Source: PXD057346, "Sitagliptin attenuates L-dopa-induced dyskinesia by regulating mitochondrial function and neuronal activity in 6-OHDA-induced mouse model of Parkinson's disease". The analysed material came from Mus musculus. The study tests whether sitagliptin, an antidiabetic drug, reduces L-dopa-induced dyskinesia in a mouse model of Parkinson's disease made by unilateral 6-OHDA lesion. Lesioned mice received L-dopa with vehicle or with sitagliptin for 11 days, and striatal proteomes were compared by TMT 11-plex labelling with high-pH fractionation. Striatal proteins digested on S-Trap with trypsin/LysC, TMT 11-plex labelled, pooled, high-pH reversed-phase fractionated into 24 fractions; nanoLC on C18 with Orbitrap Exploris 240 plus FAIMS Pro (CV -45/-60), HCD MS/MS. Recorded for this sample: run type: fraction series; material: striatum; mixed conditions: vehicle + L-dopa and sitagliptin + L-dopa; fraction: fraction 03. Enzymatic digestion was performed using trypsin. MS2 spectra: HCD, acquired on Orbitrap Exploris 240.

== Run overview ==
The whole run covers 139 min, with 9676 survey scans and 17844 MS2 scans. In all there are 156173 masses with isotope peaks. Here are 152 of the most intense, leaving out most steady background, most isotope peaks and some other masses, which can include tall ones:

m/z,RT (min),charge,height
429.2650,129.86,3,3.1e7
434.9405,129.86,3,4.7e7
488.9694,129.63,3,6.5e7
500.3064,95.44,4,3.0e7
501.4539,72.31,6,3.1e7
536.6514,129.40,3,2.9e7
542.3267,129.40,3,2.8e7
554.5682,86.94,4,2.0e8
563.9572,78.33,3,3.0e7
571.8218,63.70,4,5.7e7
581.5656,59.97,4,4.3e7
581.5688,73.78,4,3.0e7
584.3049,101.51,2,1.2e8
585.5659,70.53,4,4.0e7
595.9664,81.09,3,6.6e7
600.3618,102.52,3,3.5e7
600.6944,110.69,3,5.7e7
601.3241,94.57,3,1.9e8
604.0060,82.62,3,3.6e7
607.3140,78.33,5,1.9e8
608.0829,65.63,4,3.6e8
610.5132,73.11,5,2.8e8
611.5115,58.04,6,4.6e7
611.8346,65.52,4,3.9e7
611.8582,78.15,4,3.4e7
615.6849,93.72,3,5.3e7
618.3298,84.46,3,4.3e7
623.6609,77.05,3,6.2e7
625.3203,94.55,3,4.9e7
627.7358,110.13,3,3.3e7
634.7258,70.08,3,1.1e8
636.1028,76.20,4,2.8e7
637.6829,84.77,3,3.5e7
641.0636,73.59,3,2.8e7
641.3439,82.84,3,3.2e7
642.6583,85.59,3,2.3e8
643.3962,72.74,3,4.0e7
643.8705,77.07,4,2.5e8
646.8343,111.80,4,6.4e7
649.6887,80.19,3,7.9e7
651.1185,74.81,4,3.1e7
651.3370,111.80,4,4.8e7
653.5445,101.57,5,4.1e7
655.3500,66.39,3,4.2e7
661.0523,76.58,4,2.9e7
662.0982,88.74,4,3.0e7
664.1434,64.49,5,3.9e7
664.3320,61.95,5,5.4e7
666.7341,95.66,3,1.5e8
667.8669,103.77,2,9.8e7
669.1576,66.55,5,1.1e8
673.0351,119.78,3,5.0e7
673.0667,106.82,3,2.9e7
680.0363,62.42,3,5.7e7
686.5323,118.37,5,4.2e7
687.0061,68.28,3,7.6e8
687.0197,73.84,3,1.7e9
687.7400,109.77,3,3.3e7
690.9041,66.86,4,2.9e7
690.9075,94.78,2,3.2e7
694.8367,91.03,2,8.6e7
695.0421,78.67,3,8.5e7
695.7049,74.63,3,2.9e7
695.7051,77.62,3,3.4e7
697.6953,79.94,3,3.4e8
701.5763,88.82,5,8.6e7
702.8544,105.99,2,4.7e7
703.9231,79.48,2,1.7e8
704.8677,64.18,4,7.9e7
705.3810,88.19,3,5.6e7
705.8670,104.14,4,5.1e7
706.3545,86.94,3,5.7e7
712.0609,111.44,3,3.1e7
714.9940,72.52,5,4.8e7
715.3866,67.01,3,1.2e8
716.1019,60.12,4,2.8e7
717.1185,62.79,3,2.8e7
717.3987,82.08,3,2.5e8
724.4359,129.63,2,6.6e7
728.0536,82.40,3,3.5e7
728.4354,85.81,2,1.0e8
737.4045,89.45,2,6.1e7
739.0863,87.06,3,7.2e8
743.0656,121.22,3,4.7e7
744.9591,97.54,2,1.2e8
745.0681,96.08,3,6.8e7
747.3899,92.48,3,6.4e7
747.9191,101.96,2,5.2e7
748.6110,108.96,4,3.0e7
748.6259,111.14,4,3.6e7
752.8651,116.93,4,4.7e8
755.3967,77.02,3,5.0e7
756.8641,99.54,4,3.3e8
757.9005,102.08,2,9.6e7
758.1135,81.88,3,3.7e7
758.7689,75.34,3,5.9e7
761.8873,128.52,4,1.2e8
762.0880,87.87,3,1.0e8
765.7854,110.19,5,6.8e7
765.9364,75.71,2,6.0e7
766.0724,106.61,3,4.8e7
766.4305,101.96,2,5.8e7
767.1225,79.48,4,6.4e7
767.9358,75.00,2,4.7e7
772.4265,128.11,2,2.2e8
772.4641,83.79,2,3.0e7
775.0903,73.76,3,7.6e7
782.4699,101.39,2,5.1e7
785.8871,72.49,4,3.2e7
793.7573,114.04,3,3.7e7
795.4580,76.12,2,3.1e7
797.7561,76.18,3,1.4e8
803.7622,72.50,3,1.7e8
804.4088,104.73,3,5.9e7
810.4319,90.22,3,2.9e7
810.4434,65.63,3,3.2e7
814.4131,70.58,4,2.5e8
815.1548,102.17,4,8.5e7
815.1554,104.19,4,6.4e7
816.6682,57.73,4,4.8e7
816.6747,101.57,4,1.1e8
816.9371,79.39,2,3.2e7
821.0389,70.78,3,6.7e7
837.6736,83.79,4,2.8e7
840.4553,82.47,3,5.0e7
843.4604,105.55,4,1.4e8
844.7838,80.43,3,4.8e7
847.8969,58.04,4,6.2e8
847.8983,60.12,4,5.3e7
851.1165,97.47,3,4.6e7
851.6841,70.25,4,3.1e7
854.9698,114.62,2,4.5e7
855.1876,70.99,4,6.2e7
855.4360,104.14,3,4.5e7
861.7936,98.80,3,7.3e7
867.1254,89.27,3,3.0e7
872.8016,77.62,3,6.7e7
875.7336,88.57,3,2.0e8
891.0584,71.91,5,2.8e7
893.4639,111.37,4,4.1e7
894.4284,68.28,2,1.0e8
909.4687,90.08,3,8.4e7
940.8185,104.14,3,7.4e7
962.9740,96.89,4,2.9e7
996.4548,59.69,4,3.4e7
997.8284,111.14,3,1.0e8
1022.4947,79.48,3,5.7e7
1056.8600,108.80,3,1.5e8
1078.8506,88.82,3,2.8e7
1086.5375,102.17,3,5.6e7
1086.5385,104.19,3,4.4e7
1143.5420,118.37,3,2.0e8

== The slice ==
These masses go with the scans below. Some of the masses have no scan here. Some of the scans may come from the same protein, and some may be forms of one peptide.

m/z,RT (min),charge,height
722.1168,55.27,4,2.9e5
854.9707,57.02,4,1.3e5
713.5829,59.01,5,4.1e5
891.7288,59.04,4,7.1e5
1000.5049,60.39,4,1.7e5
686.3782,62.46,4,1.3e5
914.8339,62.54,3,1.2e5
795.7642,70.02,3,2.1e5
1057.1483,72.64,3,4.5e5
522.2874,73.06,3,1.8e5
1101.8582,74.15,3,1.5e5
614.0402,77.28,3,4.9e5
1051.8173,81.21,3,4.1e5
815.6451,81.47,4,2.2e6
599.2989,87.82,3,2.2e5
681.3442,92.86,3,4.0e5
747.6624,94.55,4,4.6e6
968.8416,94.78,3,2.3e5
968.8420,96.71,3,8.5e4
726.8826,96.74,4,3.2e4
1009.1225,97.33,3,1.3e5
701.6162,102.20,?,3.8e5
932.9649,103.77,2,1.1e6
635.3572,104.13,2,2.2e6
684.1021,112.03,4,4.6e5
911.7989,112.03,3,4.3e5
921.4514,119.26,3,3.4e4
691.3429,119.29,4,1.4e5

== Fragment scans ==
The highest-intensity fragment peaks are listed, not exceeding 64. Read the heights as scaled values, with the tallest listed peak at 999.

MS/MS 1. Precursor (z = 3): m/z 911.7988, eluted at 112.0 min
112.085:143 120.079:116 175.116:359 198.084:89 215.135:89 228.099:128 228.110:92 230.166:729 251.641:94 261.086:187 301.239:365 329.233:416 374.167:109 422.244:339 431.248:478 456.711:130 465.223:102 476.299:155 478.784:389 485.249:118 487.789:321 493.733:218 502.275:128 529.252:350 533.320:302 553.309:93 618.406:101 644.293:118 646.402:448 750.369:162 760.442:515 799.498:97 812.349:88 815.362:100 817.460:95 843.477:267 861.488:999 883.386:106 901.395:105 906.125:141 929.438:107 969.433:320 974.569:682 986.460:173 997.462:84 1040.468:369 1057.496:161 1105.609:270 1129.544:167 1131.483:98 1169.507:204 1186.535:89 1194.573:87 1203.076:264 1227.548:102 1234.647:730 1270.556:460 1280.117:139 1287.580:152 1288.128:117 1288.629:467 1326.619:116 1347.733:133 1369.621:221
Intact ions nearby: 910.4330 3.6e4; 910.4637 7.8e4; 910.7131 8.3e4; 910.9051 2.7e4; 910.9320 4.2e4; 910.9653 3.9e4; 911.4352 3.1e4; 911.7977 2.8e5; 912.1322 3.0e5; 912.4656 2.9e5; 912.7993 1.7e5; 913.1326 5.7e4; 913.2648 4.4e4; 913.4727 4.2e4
Labelled peaks: 112.09 Imm-R-NH3 | 120.08 Imm-F | 175.12 y1 | 215.14 int. TL | 230.17 intact tag | 251.64 y4++ | 261.09 int. ME | 301.24 a1 | 329.23 b1 | 374.17 int. LME | 456.71 y9-NH3++ | 465.22 y9++ | 476.30 b2 | 485.25 y4-NH3 | 493.73 y10++ | 502.28 y4 | 529.25 y11++ | 533.32 b3 | 618.41 a4 | 644.29 y13++ | 646.40 b4 | 750.37 y15++ | 760.44 b5 | 815.36 y8-NH3 | 843.48 b6-H2O | 861.49 b6 | 906.13 precursor-NH3+++ | 929.44 y9 | 969.43 y10-NH3 | 974.57 b7 | 986.46 y10 | 1040.47 y11-NH3 | 1057.50 y11 | 1105.61 b8 | 1129.54 y22++ | 1169.51 y12-NH3 | 1186.54 y12 | 1194.57 y23-NH3++ | 1203.08 y23++ | 1234.65 b9 | 1270.56 y13-NH3 | 1287.58 y13 | 1347.73 b10 | 1369.62 y14-NH3
Best candidate: (+229.16)-VFGLNTLMEIVTEAGPGSGEGNRR - 99%

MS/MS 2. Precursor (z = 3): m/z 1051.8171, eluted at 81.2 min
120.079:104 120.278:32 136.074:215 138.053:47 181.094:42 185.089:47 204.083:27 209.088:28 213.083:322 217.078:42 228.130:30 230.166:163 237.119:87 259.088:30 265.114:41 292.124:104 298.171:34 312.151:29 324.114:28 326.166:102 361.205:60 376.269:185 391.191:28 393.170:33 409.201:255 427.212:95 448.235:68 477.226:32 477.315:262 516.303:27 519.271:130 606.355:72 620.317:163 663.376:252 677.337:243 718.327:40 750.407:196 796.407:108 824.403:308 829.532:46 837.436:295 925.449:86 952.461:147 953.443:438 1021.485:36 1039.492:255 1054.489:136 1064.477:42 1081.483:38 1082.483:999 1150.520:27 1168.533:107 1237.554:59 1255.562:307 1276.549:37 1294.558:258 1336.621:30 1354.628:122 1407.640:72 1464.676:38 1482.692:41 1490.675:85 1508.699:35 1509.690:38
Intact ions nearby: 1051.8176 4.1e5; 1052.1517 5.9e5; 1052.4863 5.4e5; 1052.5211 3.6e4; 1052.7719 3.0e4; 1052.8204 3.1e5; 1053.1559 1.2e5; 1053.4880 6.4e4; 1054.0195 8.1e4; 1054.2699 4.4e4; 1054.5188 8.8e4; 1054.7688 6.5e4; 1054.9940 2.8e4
Labelled peaks: 120.08 Imm-F | 136.07 Imm-Y | 185.09 int. PD-CO | 213.08 int. PD | 217.08 int. SE | 228.13 int. QV | 230.17 intact tag | 237.12 int. TY-CO | 259.09 int. EE | 265.11 int. TY | 292.12 int. YQ | 326.17 int. PDL | 361.21 b1 | 376.27 y1 | 391.19 int. YQV | 393.17 int. TYQ | 427.21 int. PDLT | 448.24 b2 | 477.32 y2 | 519.27 b3 | 606.36 y3 | 620.32 b4 | 663.38 y4 | 677.34 b5 | 718.33 int. PDLTYQ | 750.41 y5 | 796.41 a6 | 824.40 b6 | 837.44 y6 | 925.45 a7 | 952.46 y7 | 953.44 b7 | 1021.49 y8-H2O | 1039.49 y8 | 1054.49 a8 | 1064.48 b8-H2O | 1082.48 b8 | 1150.52 y9-H2O | 1168.53 y9 | 1237.55 y10-H2O | 1255.56 y10 | 1276.55 b10-H2O | 1294.56 b10 | 1336.62 y11-H2O | 1354.63 y11 | 1407.64 b11 | 1464.68 y12-H2O | 1482.69 y12 | 1490.68 b12-H2O | 1508.70 b12 | 1509.69 b12 iso1
Best candidate: (+229.16)-MSATGFEEPDLTYQVSESDSSGETK(+229.16) - 99%

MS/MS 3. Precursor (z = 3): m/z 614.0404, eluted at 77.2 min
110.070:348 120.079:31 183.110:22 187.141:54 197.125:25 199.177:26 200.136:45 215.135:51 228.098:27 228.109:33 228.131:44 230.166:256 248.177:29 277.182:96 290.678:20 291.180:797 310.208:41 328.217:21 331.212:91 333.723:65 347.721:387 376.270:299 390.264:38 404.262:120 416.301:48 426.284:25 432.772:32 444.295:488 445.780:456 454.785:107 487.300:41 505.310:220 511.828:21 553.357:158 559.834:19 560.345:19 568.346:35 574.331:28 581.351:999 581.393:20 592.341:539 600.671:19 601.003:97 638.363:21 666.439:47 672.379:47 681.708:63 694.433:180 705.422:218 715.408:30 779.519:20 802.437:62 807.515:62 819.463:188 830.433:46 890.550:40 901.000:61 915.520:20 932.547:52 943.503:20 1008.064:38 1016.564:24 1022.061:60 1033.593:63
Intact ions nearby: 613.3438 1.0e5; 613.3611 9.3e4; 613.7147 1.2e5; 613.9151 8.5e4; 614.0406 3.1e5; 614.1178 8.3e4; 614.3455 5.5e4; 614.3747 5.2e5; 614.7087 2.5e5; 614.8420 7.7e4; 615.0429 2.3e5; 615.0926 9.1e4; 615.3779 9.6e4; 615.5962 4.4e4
Labelled peaks: 110.07 Imm-H | 187.14 int. LT-CO | 197.13 int. LT-H2O | 200.14 int. LN-CO | 215.14 int. LT | 228.13 int. LN | 230.17 intact tag | 291.18 b3++ | 310.21 int. LLT-H2O | 328.22 int. LLT | 331.21 b1 | 347.72 b4++ | 376.27 y1 | 404.26 b5++ | 416.30 a2 | 426.28 b2-H2O | 444.30 b2 | 445.78 b6-H2O++ | 454.79 b6++ | 487.30 y2-H2O | 505.31 y2 | 553.36 a3 | 559.83 b8-NH3++ | 568.35 b8++ | 574.33 y3-H2O | 581.35 b3 | 592.34 y3 | 666.44 a4 | 694.43 b4 | 705.42 y4 | 779.52 a5 | 802.44 y5-NH3 | 807.52 b5 | 819.46 y5 | 890.55 b6-H2O | 915.52 y6-NH3 | 932.55 y6 | 1016.56 y7-NH3 | 1033.59 y7
Best candidate: (+229.16)-TLHLLTLNLSEK(+229.16) - 99%

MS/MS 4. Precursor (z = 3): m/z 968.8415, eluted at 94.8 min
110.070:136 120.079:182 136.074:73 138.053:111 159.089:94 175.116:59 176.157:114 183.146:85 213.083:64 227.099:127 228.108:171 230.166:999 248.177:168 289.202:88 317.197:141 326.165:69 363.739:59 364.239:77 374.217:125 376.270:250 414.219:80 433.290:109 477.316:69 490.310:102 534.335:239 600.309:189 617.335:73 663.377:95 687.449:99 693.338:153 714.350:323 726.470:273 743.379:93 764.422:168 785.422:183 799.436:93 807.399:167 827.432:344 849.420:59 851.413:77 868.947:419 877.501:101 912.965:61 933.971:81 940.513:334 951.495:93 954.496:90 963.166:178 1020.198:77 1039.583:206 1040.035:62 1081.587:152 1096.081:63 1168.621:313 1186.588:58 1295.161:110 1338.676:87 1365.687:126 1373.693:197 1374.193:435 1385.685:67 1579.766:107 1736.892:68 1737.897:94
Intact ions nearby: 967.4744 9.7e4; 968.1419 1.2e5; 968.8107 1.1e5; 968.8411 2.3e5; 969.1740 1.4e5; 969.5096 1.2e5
Labelled peaks: 120.08 Imm-F | 159.09 Imm-W | 227.10 int. PE | 230.17 intact tag | 289.20 a1 | 317.20 b1 | 326.17 int. VEP | 374.22 b2 | 376.27 y1 | 433.29 y2 | 534.34 y3 | 600.31 b4 | 663.38 y4 | 714.35 b5 | 764.42 y5 | 799.44 a6 | 827.43 b6 | 868.95 y13++ | 877.50 y6 | 940.51 b7 | 963.17 precursor-NH3+++ | 1039.58 b8 | 1081.59 y8 | 1096.08 y17++ | 1168.62 b9 | 1736.89 y13 | 1737.90 y13 iso1
Best candidate: (+229.16)-SGPENLLVEPWTRDGFLTETGK(+229.16) - 99%

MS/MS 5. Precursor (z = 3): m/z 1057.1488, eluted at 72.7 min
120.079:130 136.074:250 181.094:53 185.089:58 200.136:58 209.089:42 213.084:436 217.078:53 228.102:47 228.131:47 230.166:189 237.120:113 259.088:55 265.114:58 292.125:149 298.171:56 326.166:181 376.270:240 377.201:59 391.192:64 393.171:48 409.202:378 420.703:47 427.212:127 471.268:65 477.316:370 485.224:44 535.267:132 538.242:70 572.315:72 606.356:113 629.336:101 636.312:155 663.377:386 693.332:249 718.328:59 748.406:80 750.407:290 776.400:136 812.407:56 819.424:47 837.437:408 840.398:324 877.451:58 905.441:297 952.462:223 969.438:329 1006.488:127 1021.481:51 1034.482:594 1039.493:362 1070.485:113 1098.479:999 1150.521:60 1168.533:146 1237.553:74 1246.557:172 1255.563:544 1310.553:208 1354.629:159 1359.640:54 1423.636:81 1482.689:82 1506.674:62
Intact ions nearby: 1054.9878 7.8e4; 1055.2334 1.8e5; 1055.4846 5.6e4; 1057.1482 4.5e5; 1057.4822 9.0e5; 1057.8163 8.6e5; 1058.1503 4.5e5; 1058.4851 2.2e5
Relative to scan 2, the neutral mass is about 16.00 Da heavier. Shared peaks include scan 2's y5, y6, y7, y8, y9, y10, y11 and y12. Moved by the same mass: scan 2's b1 to 377.20, b3 to 535.27, b4 to 636.31, b5 to 693.33, b6 to 840.40.
Labelled peaks: 120.08 Imm-F | 136.07 Imm-Y | 185.09 int. PD-CO | 200.14 int. QV-CO | 213.08 int. PD | 217.08 int. SE | 228.13 int. QV | 230.17 intact tag | 237.12 int. TY-CO | 259.09 int. EE | 265.11 int. TY | 292.13 int. YQ | 326.17 int. PDL | 376.27 y1 | 377.20 b1 | 391.19 int. YQV | 393.17 int. TYQ | 427.21 int. PDLT | 471.27 b3-CH4SO | 477.32 y2 | 535.27 b3 | 572.32 b4-CH4SO | 606.36 y3 | 629.34 b5-CH4SO | 636.31 b4 | 663.38 y4 | 693.33 b5 | 718.33 int. PDLTYQ | 750.41 y5 | 776.40 b6-CH4SO | 812.41 a6 | 819.42 y6-H2O | 837.44 y6 | 840.40 b6 | 905.44 b7-CH4SO | 952.46 y7 | 969.44 b7 | 1021.48 y8-H2O | 1034.48 b8-CH4SO | 1039.49 y8 | 1070.49 a8 | 1098.48 b8 | 1150.52 y9-H2O | 1168.53 y9 | 1237.55 y10-H2O | 1246.56 b10-CH4SO | 1255.56 y10 | 1310.55 b10 | 1354.63 y11 | 1359.64 b11-CH4SO | 1423.64 b11 | 1482.69 y12 | 1506.67 b12-H2O
Best candidate: (+229.16)-M(+15.99)SATGFEEPDLTYQVSESDSSGETK(+229.16) - 99%

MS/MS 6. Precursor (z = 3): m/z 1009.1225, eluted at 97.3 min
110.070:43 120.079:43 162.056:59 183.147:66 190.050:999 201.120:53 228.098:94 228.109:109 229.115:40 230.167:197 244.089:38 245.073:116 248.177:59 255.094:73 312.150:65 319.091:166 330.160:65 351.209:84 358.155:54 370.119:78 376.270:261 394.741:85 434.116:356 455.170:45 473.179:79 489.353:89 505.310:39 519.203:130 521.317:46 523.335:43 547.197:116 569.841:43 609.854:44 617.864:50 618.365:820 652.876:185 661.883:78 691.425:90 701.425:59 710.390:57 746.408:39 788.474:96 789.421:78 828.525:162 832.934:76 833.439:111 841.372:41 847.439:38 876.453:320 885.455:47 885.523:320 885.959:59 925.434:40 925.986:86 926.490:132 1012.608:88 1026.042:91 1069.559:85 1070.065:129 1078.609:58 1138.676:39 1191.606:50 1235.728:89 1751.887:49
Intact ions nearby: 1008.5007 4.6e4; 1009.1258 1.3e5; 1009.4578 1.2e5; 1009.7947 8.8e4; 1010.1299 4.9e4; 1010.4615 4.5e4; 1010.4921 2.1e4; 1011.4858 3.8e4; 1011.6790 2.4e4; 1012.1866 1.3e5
Labelled peaks: -
Best candidate: no reliable match

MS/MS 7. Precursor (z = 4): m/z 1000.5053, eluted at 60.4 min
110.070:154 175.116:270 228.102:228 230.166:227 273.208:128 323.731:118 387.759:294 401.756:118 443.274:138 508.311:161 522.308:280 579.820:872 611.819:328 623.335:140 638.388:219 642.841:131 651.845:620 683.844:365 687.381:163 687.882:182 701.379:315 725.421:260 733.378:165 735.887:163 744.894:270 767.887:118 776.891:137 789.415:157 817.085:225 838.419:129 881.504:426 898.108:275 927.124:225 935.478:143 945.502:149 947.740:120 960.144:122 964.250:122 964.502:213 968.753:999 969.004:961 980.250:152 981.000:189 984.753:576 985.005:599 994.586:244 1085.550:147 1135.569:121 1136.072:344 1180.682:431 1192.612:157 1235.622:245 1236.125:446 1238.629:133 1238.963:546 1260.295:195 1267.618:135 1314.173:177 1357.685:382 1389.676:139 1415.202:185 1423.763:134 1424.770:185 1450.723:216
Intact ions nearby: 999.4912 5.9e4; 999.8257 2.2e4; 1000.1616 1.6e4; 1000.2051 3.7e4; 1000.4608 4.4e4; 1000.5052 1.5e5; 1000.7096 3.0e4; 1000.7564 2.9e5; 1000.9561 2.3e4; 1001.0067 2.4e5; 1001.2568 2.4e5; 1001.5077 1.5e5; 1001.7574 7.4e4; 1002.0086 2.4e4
Labelled peaks: 175.12 y1 | 230.17 intact tag | 401.76 b3++ | 611.82 b7++ | 638.39 y6-CH4SO | 683.84 b9++ | 725.42 y7-CH4SO | 733.38 b10++ | 767.89 b11-H2O++ | 776.89 b11++ | 789.42 y7 | 881.50 y9-CH4SO | 945.50 y9 | 994.59 y10-CH4SO | 1180.68 y12-CH4SO | 1235.62 y24-CH4SO++ | 1236.13 y24-CH4SO++ iso1 | 1267.62 y24++ | 1423.76 y14-CH4SO | 1424.77 y14-CH4SO iso1
Best candidate: (+229.16)-K(+229.16)SQM(+15.99)SADSGVSLTSASQRTDQDSVIGVSPAVM(+15.99)IR - 60%

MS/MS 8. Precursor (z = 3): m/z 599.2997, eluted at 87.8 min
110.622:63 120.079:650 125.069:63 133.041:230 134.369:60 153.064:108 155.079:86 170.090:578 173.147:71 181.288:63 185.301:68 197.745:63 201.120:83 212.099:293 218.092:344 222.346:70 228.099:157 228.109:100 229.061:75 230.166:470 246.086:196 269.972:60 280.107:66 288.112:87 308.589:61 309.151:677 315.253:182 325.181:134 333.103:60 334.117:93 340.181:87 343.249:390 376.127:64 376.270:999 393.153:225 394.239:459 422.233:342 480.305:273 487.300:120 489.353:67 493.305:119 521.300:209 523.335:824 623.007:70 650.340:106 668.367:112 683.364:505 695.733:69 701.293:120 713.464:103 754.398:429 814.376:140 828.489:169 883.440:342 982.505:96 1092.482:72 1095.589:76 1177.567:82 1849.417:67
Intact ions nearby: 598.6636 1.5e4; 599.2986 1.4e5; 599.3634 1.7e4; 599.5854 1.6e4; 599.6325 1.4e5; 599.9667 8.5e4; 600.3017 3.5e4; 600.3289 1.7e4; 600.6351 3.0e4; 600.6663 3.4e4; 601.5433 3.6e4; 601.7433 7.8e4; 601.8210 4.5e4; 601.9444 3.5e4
Labelled peaks: 120.08 Imm-F | 133.04 Imm-C(cam) | 212.10 int. PN | 218.09 a2 | 229.06 b2-NH3 | 230.17 intact tag | 246.09 b2 | 309.15 int. PPN | 325.18 int. PNL | 376.13 b3-NH3 | 376.27 y1 | 393.15 b3 | 422.23 int. PPNL | 521.30 int. PPNLV | 523.34 y2 | 650.34 int. PPNLVE | 683.36 y3 | 701.29 b6 | 754.40 y4 | 814.38 b7 | 883.44 y5 | 982.51 y6 | 1095.59 y7
Best candidate: NMFPPNLVEAC(+57.02)FK(+229.16) - 99%

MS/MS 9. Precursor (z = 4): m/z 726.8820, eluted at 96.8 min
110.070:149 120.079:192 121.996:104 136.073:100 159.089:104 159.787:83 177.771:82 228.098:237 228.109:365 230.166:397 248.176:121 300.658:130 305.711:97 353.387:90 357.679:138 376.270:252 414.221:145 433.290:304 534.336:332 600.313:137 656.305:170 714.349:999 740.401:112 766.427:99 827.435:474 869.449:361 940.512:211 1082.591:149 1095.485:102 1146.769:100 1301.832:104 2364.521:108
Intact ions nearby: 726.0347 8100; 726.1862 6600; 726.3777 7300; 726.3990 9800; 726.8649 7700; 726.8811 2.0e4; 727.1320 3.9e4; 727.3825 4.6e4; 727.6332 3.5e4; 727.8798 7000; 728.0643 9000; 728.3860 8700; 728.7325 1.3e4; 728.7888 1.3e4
The same neutral mass as scan 4, in a different charge state, but 2 min later. Recurring here: that scan's b4, b5, b6, b7, y1, y2 and y3.
Labelled peaks: 120.08 Imm-F | 159.09 Imm-W | 230.17 intact tag | 376.27 y1 | 433.29 y2 | 534.34 y3 | 600.31 b4 | 656.31 int. PWTRD | 714.35 b5 | 827.44 b6 | 940.51 b7
Best candidate: (+229.16)-SGPENLLVEPWTRDGFLTETGK(+229.16) - 90%

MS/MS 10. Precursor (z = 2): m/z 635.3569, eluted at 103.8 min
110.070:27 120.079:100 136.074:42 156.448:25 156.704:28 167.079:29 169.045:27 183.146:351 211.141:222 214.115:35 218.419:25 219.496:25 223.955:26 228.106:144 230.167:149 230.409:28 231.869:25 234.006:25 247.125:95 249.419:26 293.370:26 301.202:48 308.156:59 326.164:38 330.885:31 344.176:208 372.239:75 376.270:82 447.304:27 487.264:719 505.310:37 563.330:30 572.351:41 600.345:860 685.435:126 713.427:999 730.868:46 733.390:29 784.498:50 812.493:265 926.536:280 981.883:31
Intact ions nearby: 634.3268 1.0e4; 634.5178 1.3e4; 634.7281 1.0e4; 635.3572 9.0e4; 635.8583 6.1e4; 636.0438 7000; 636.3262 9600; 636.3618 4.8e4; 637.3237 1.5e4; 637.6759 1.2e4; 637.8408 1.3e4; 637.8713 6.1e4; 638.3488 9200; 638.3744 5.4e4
Labelled peaks: 183.15 int. PL-CO | 211.14 int. PL | 214.12 int. VN | 230.17 intact tag | 247.13 y2 | 301.20 b1 | 326.16 y3-H2O | 344.18 y3 | 372.24 b2 | 487.26 b3 | 572.35 a4 | 600.35 b4 | 685.44 a5 | 713.43 b5 | 784.50 a6 | 812.49 b6 | 926.54 b7
Best candidate: (+229.16)-AADLLVNPLD - 99%

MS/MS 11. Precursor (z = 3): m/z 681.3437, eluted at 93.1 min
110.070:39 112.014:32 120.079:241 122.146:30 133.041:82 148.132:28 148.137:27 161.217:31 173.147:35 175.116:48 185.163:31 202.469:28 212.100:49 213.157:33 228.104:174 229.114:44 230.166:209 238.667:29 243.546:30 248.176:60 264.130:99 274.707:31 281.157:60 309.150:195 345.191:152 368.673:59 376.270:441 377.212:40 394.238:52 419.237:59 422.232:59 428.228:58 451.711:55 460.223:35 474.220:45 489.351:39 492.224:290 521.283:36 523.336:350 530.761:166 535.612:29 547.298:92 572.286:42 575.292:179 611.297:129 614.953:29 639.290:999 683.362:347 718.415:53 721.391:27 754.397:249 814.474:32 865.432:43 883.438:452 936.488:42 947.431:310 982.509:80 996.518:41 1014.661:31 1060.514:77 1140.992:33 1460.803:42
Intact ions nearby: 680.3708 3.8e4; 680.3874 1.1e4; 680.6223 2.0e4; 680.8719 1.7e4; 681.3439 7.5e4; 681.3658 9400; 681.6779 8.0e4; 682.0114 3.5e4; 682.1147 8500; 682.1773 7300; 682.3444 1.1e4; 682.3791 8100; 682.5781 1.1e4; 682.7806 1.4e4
Relative to scan 8, the neutral mass is about 246.13 Da heavier. The peaks in common include scan 8's y1, y2, y3, y4, y5 and y6. Shifted by that mass: that scan's b2 to 492.22, b3 to 639.29, b6 to 947.43, b7 to 1060.51.
Labelled peaks: 120.08 Imm-F | 133.04 Imm-C(cam) | 185.16 int. LV-CO | 212.10 int. PN | 213.16 int. LV | 229.11 int. VE | 230.17 intact tag | 309.15 int. PPN | 345.19 b1 | 376.27 y1 | 422.23 int. PPNL | 428.23 b2-CH4SO | 492.22 b2 | 523.34 y2 | 575.29 b3-CH4SO | 611.30 a3 | 639.29 b3 | 683.36 y3 | 754.40 y4 | 865.43 y5-H2O | 883.44 y5 | 947.43 b6 | 982.51 y6 | 996.52 b7-CH4SO | 1060.51 b7
Best candidate: (+229.16)-N(+0.98)M(+15.99)FPPNLVEAC(+57.02)FK(+229.16) - 99%

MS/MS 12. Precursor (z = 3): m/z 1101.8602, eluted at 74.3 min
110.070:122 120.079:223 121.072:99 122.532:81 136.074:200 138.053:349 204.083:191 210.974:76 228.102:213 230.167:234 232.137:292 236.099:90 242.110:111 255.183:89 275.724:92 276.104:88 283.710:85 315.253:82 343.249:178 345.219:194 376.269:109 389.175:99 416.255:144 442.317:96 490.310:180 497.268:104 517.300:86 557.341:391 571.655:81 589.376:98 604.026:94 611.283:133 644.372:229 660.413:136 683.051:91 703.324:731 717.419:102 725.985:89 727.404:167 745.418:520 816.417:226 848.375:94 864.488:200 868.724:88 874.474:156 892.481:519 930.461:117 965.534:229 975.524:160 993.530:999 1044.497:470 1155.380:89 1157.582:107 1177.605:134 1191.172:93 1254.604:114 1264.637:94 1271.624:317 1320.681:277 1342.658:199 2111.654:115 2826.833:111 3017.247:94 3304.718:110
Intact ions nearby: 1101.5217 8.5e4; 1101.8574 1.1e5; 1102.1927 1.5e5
Labelled peaks: 120.08 Imm-F | 136.07 Imm-Y | 230.17 intact tag | 232.14 y2 | 315.25 a1 | 343.25 b1 | 345.22 y3 | 416.26 y4 | 442.32 b2 | 517.30 y5 | 557.34 b3 | 644.37 b4 | 717.42 a5 | 727.40 b5-H2O | 745.42 b5 | 816.42 y8 | 864.49 a6 | 874.47 b6-H2O | 892.48 b6 | 930.46 y9 | 965.53 a7 | 975.52 b7-H2O | 993.53 b7 | 1044.50 y10 | 1157.58 y11 | 1177.61 b9 | 1254.60 y12-NH3 | 1264.64 b10 | 1271.62 y12 | 1342.66 y13
Best candidate: (+229.16)-LVDSTFTPSSYSSTGSNANINNANNTALGR isolated at M+1 - 95%

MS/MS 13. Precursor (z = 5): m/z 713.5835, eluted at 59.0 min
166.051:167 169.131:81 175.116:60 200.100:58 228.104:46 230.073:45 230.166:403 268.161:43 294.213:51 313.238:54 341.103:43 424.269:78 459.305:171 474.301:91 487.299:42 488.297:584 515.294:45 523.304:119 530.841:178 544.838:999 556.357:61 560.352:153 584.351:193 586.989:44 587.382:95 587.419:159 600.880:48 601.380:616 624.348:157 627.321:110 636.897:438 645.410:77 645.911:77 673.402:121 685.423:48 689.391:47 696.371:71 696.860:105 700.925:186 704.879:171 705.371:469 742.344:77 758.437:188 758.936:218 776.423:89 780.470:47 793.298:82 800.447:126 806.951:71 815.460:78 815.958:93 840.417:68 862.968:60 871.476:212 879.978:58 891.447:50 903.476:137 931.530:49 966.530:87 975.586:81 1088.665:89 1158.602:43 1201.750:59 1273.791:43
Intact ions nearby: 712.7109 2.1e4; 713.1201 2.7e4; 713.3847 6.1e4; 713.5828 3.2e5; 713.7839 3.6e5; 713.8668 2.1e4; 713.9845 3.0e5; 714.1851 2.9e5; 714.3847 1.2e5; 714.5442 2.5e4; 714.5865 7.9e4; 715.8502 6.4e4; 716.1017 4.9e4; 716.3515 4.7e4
Labelled peaks: 166.05 y1 | 200.10 int. AQ | 230.07 int. DN | 230.17 intact tag | 268.16 int. PVA | 294.21 b1++ | 424.27 b3++ | 459.31 y2-CH4SO | 487.30 int. EK(+229.16) | 488.30 b4++ | 523.30 y2 | 544.84 b5++ | 560.35 y3-CH4SO | 584.35 int. PEK(+229.16) | 587.42 b1 | 601.38 b6++ | 624.35 y3 | 636.90 b7++ | 689.39 y4-CH4SO | 700.93 b8++ | 758.44 b9++ | 758.94 b9++ iso1 | 776.42 y5-CH4SO | 780.47 int. PEK(+229.16)PV | 806.95 b10-NH3++ | 815.46 b10++ | 815.96 b10++ iso1 | 840.42 y5 | 871.48 y12-CH4SO++ | 879.98 b11++ | 891.45 y6-CH4SO | 903.48 y12++ | 975.59 b4 | 1088.67 b5 | 1158.60 y9-CH4SO | 1201.75 b6
Best candidate: (+229.16)-K(+229.16)PYQLIAQDNEPEK(+229.16)PVADSETK(+229.16)M(+15.99) - 99%

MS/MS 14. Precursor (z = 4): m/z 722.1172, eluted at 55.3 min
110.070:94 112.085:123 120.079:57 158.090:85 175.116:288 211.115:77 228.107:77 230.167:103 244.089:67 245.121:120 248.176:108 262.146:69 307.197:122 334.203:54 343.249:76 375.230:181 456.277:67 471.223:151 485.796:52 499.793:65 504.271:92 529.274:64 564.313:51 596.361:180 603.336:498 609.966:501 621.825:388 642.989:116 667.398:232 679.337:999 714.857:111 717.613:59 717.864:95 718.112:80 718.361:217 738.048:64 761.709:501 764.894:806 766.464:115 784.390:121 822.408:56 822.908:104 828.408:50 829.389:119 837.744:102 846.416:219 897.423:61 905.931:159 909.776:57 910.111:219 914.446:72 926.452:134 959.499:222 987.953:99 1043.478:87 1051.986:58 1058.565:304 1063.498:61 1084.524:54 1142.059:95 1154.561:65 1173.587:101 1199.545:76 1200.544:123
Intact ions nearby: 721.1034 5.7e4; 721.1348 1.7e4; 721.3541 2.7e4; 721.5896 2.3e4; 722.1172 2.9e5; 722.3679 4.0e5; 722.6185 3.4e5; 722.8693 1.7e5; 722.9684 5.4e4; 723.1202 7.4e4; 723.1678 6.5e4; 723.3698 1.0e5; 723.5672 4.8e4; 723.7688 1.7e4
Labelled peaks: 112.09 Imm-R-NH3 | 158.09 y1-NH3 | 175.12 y1 | 230.17 intact tag | 244.09 int. QD | 245.12 y2-NH3 | 262.15 y2 | 307.20 b3++ | 334.20 b4-NH3++ | 343.25 b1 | 375.23 y3 | 456.28 b6++ | 471.22 int. DARQ | 499.79 b7++ | 504.27 y4 | 564.31 b8++ | 596.36 b3-NH3 | 603.34 y5 | 609.97 b14+++ | 621.83 b9++ | 642.99 b15+++ | 667.40 b4-NH3 | 679.34 b10++ | 714.86 b11++ | 717.61 precursor-H2O++++ | 717.86 precursor-NH3++++ | 718.11 precursor-NH3++++ iso1 | 718.36 y6 | 761.71 b18+++ | 764.89 y13++ | 766.46 b5-NH3 | 784.39 b12-NH3++ | 822.41 y14++ | 822.91 y14++ iso1 | 828.41 y7-H2O | 829.39 y7-NH3 | 837.74 b20+++ | 846.42 y7 | 905.93 b14-NH3++ | 914.45 b14++ | 959.50 y8 | 987.95 y17++ | 1043.48 y18-NH3++ | 1051.99 y18++ | 1058.57 y9 | 1142.06 b18++ | 1173.59 y10
Best candidate: (+229.16)-LNRAVQSEDDARQDVIQDVEISR - 99%

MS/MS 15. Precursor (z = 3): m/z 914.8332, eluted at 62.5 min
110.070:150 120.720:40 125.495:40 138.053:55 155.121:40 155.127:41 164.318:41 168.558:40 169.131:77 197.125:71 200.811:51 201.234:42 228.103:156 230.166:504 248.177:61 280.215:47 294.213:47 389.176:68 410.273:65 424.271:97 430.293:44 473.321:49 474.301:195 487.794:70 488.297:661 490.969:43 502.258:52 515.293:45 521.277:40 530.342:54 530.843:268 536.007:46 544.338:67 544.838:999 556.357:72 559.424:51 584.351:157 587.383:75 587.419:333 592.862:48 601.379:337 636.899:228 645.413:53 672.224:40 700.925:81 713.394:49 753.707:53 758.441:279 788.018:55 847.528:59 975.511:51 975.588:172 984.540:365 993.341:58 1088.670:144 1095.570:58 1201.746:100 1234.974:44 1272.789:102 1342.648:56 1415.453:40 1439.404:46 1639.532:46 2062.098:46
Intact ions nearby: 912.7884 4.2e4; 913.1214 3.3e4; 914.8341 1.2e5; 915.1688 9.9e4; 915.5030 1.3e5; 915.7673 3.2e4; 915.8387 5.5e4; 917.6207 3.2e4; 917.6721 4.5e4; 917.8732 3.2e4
Compared with scan 13, the neutral mass is about 821.40 Da lighter. The peaks in common include that scan's b4++, b5, b5++, b6, b6++, b7++, b8++ and b9++.
Labelled peaks: 169.13 int. PV-CO | 197.13 int. PV | 230.17 intact tag | 294.21 b1++ | 389.18 int. PYQ | 424.27 b3++ | 488.30 b4++ | 502.26 int. PYQL | 544.84 b5++ | 559.42 a1 | 584.35 int. PEK(+229.16) | 587.42 b1 | 592.86 b6-NH3++ | 601.38 b6++ | 636.90 b7++ | 700.93 b8++ | 713.39 int. EPEK(+229.16) | 758.44 b9++ | 847.53 b3 | 975.59 b4 | 984.54 y7 | 1088.67 b5 | 1095.57 y8-H2O | 1201.75 b6 | 1272.79 b7 | 1342.65 y10
Best candidate: (+229.16)-K(+229.16)PYQLIAQDNEPEK(+229.16)PVAD - 99%

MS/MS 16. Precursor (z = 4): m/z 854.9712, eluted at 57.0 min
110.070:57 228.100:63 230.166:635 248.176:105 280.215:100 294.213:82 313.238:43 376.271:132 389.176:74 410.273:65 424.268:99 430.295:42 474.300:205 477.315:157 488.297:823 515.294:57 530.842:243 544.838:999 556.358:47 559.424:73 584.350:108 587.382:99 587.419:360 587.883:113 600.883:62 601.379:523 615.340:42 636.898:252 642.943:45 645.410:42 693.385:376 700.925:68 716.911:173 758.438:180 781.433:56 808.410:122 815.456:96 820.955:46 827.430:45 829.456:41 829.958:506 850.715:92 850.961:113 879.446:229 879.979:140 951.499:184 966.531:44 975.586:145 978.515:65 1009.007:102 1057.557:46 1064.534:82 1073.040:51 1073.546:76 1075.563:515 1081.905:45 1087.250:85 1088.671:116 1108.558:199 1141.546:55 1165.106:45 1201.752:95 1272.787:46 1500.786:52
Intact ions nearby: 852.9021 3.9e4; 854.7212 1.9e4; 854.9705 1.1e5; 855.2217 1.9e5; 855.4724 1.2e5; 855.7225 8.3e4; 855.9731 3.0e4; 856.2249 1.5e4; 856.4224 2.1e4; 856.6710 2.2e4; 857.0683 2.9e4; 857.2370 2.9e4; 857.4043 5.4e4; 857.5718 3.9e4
Relative to scan 15, the neutral mass is about 674.38 Da heavier. The peaks in common include scan 15's b5, b5++, b6, b6++, b7, b7++, b8++ and b9++.
Labelled peaks: 230.17 intact tag | 294.21 b1++ | 376.27 y1 | 389.18 int. PYQ | 424.27 b3++ | 477.32 y2 | 488.30 b4++ | 544.84 b5++ | 559.42 a1 | 584.35 int. PEK(+229.16) | 587.42 b1 | 601.38 b6++ | 615.34 int. PYQLI | 636.90 b7++ | 693.39 y4 | 700.93 b8++ | 716.91 y9++ | 758.44 b9++ | 781.43 y10++ | 808.41 y5 | 815.46 b10++ | 820.96 y11-H2O++ | 829.96 y11++ | 850.72 precursor-NH3++++ | 850.96 precursor-NH3++++ iso1 | 879.45 y6 | 879.98 b11++ | 951.50 y13++ | 975.59 b4 | 978.52 y7 | 1009.01 y14++ | 1057.56 y8-H2O | 1064.53 y15-NH3++ | 1073.04 y15++ | 1073.55 y15++ iso1 | 1075.56 y8 | 1088.67 b5 | 1108.56 y16++ | 1165.11 y17++ | 1201.75 b6 | 1272.79 b7
Best candidate: (+229.16)-K(+229.16)PYQLIAQDNEPEK(+229.16)PVADSETK(+229.16) - 99%

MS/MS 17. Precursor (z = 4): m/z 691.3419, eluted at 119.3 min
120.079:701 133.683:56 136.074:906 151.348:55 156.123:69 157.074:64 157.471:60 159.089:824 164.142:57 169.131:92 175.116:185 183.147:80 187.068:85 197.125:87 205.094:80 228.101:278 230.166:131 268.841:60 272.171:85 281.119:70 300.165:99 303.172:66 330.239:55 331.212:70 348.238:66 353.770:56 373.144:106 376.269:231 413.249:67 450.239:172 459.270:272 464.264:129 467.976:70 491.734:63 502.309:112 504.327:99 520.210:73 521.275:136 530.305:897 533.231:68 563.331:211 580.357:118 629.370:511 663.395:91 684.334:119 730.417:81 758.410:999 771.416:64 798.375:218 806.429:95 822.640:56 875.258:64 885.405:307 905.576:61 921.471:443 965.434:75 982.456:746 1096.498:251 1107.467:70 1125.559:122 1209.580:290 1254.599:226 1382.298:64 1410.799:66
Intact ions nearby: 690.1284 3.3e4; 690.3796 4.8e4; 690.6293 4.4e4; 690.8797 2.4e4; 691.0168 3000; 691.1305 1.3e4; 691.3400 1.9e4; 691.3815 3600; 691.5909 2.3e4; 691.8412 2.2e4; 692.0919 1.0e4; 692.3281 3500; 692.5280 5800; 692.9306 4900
Labelled peaks: 120.08 Imm-F | 136.07 Imm-Y | 159.09 Imm-W | 175.12 y1 | 187.07 int. GE | 205.09 int. FG | 230.17 intact tag | 272.17 int. WI-CO | 300.17 int. WI | 303.17 y2 | 331.21 b1 | 373.14 int. GEW | 413.25 int. WIL | 450.24 y3 | 459.27 b2 | 491.73 y8++ | 502.31 a3 | 520.21 int. FGEW | 521.28 y4 | 530.31 b3 | 629.37 b4 | 684.33 y5 | 730.42 a5 | 758.41 b5 | 798.38 y6 | 885.41 y7 | 921.47 b6 | 965.43 y8-NH3 | 982.46 y8 | 1096.50 y9 | 1125.56 b8 | 1209.58 y10 | 1254.60 b9
Best candidate: (+229.16)-TQAVEYFGEWILNPSNYAFQR - 99%

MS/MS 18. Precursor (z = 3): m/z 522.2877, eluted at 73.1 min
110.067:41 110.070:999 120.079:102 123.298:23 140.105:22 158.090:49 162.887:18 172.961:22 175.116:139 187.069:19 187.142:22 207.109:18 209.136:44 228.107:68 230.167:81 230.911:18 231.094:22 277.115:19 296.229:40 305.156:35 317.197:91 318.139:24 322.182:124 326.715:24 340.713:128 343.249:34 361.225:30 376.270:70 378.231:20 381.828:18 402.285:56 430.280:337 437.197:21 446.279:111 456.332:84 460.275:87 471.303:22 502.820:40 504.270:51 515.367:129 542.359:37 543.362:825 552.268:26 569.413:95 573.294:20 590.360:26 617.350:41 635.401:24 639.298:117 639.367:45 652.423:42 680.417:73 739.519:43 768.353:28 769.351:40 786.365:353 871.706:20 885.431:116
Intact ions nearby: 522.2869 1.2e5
Labelled peaks: 110.07 Imm-H | 120.08 Imm-F | 158.09 y1-NH3 | 175.12 y1 | 230.17 intact tag | 231.09 int. TE | 277.12 int. EF | 305.16 y2-NH3 | 317.20 b1 | 322.18 y2 | 340.71 b4++ | 402.29 a2 | 430.28 b2 | 515.37 a3 | 543.36 b3 | 552.27 y4 | 639.30 y5 | 652.42 a4 | 680.42 b4 | 768.35 y6-H2O | 786.37 y6 | 885.43 y7
Best candidate: (+229.16)-SLLHVFSTEFR - 99%

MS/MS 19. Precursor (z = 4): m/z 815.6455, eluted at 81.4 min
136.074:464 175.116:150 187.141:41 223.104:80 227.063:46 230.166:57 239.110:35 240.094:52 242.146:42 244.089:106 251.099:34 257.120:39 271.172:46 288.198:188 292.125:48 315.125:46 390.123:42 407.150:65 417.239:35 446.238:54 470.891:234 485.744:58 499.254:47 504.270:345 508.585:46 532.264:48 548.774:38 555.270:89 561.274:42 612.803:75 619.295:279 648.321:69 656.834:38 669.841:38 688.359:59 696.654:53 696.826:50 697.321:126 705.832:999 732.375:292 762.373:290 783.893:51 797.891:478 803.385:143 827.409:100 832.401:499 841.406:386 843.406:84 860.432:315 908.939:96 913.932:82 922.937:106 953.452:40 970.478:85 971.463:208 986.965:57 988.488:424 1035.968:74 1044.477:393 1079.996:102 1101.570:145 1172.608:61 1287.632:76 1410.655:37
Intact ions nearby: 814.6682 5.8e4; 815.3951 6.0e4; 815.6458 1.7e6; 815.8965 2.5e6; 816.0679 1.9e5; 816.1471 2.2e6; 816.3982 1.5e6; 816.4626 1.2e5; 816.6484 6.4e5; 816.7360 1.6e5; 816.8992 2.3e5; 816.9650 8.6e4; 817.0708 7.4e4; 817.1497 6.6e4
Labelled peaks: 136.07 Imm-Y | 175.12 y1 | 223.10 int. SY-CO | 230.17 intact tag | 242.15 int. IQ | 244.09 int. QD | 251.10 int. SY | 257.12 int. QQ | 271.17 y2-NH3 | 288.20 y2 | 292.13 int. YQ | 315.13 int. QAD | 407.15 int. YQD | 417.24 y3 | 446.24 b2 | 470.89 b10+++ | 485.74 y8-H2O++ | 504.27 y4 | 508.59 b11+++ | 532.26 b12+++ | 548.77 b7++ | 561.27 b13+++ | 612.80 b8++ | 619.30 y5 | 648.32 b9++ | 688.36 b4 | 696.65 b16+++ | 696.83 b10-H2O++ | 697.32 b10-NH3++ | 705.83 b10++ | 732.38 y6 | 762.37 b11++ | 797.89 b12++ | 803.39 b5 | 832.40 b13-H2O++ | 841.41 b13++ | 843.41 b20+++ | 860.43 y7 | 913.93 b14-H2O++ | 922.94 b14++ | 970.48 y8-H2O | 971.46 y8-NH3 | 986.97 b15++ | 988.49 y8 | 1035.97 b16-NH3++ | 1044.48 b16++ | 1080.00 b17++ | 1101.57 y9 | 1172.61 y10 | 1287.63 y11 | 1410.66 b10
Best candidate: (+229.16)-SELEDRHQADIASYQDAIQQLDSELR - 99%

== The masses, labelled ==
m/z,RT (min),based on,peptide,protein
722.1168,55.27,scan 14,(+229.16)-LNRAVQSEDDARQDVIQDVEISR,Madd
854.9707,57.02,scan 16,(+229.16)-K(+229.16)PYQLIAQDNEPEK(+229.16)PVADSETK(+229.16),Slc1a3
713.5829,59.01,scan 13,(+229.16)-K(+229.16)PYQLIAQDNEPEK(+229.16)PVADSETK(+229.16)M(+15.99),Slc1a3
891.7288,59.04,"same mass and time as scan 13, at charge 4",(+229.16)-K(+229.16)PYQLIAQDNEPEK(+229.16)PVADSETK(+229.16)M(+15.99),Slc1a3
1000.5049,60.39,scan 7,(+229.16)-K(+229.16)SQM(+15.99)SADSGVSLTSASQRTDQDSVIGVSPAVM(+15.99)IR (uncertain),"Madd, if the peptide is right"
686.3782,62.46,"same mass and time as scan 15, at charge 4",(+229.16)-K(+229.16)PYQLIAQDNEPEK(+229.16)PVAD,Slc1a3
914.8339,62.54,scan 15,(+229.16)-K(+229.16)PYQLIAQDNEPEK(+229.16)PVAD,Slc1a3
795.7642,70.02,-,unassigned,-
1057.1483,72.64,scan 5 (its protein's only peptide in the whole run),(+229.16)-M(+15.99)SATGFEEPDLTYQVSESDSSGETK(+229.16),Srf (rests on one peptide)
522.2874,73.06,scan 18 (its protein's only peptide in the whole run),(+229.16)-SLLHVFSTEFR,Rpusd2 (rests on one peptide)
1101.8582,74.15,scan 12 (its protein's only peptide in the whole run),(+229.16)-LVDSTFTPSSYSSTGSNANINNANNTALGR isolated at M+1,Cacna1c (rests on one peptide)
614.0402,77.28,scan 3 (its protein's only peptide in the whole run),(+229.16)-TLHLLTLNLSEK(+229.16),Fez2 (rests on one peptide)
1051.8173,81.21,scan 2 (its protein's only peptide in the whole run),(+229.16)-MSATGFEEPDLTYQVSESDSSGETK(+229.16),Srf (rests on one peptide)
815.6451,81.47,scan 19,(+229.16)-SELEDRHQADIASYQDAIQQLDSELR,Nefh
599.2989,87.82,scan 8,NMFPPNLVEAC(+57.02)FK(+229.16),Slc1a3 (or a close relative)
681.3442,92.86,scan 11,(+229.16)-N(+0.98)M(+15.99)FPPNLVEAC(+57.02)FK(+229.16),Slc1a3 (or a close relative)
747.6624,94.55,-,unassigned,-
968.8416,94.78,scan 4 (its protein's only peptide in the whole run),(+229.16)-SGPENLLVEPWTRDGFLTETGK(+229.16),Zzef1 (rests on one peptide)
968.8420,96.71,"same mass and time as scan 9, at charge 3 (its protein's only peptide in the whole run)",(+229.16)-SGPENLLVEPWTRDGFLTETGK(+229.16),Zzef1 (rests on one peptide)
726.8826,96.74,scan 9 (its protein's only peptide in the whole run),(+229.16)-SGPENLLVEPWTRDGFLTETGK(+229.16),Zzef1 (rests on one peptide)
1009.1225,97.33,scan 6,unassigned,-
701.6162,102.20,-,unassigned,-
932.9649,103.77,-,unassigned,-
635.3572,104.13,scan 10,(+229.16)-AADLLVNPLD,Srpk2
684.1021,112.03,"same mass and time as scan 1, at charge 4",(+229.16)-VFGLNTLMEIVTEAGPGSGEGNRR,Madd
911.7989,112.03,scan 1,(+229.16)-VFGLNTLMEIVTEAGPGSGEGNRR,Madd
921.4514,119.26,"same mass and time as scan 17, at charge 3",(+229.16)-TQAVEYFGEWILNPSNYAFQR,Madd
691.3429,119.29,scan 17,(+229.16)-TQAVEYFGEWILNPSNYAFQR,Madd

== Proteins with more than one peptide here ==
- Scans 1, 14 and 17: 3 peptides of MAP kinase-activating death domain protein (Madd, Q80U28). These scans cover residues 544-564, 884-907 and 982-1004 of its 1577 residues. Scan 7 may belong here too.
- Scans 8, 11, 13, 15 and 16: 4 peptides of Excitatory amino acid transporter 1 (Slc1a3, P56564). These scans cover residues 176-188 and 521-543 of its 543 residues. 1 of the peptides could also come from a close relative.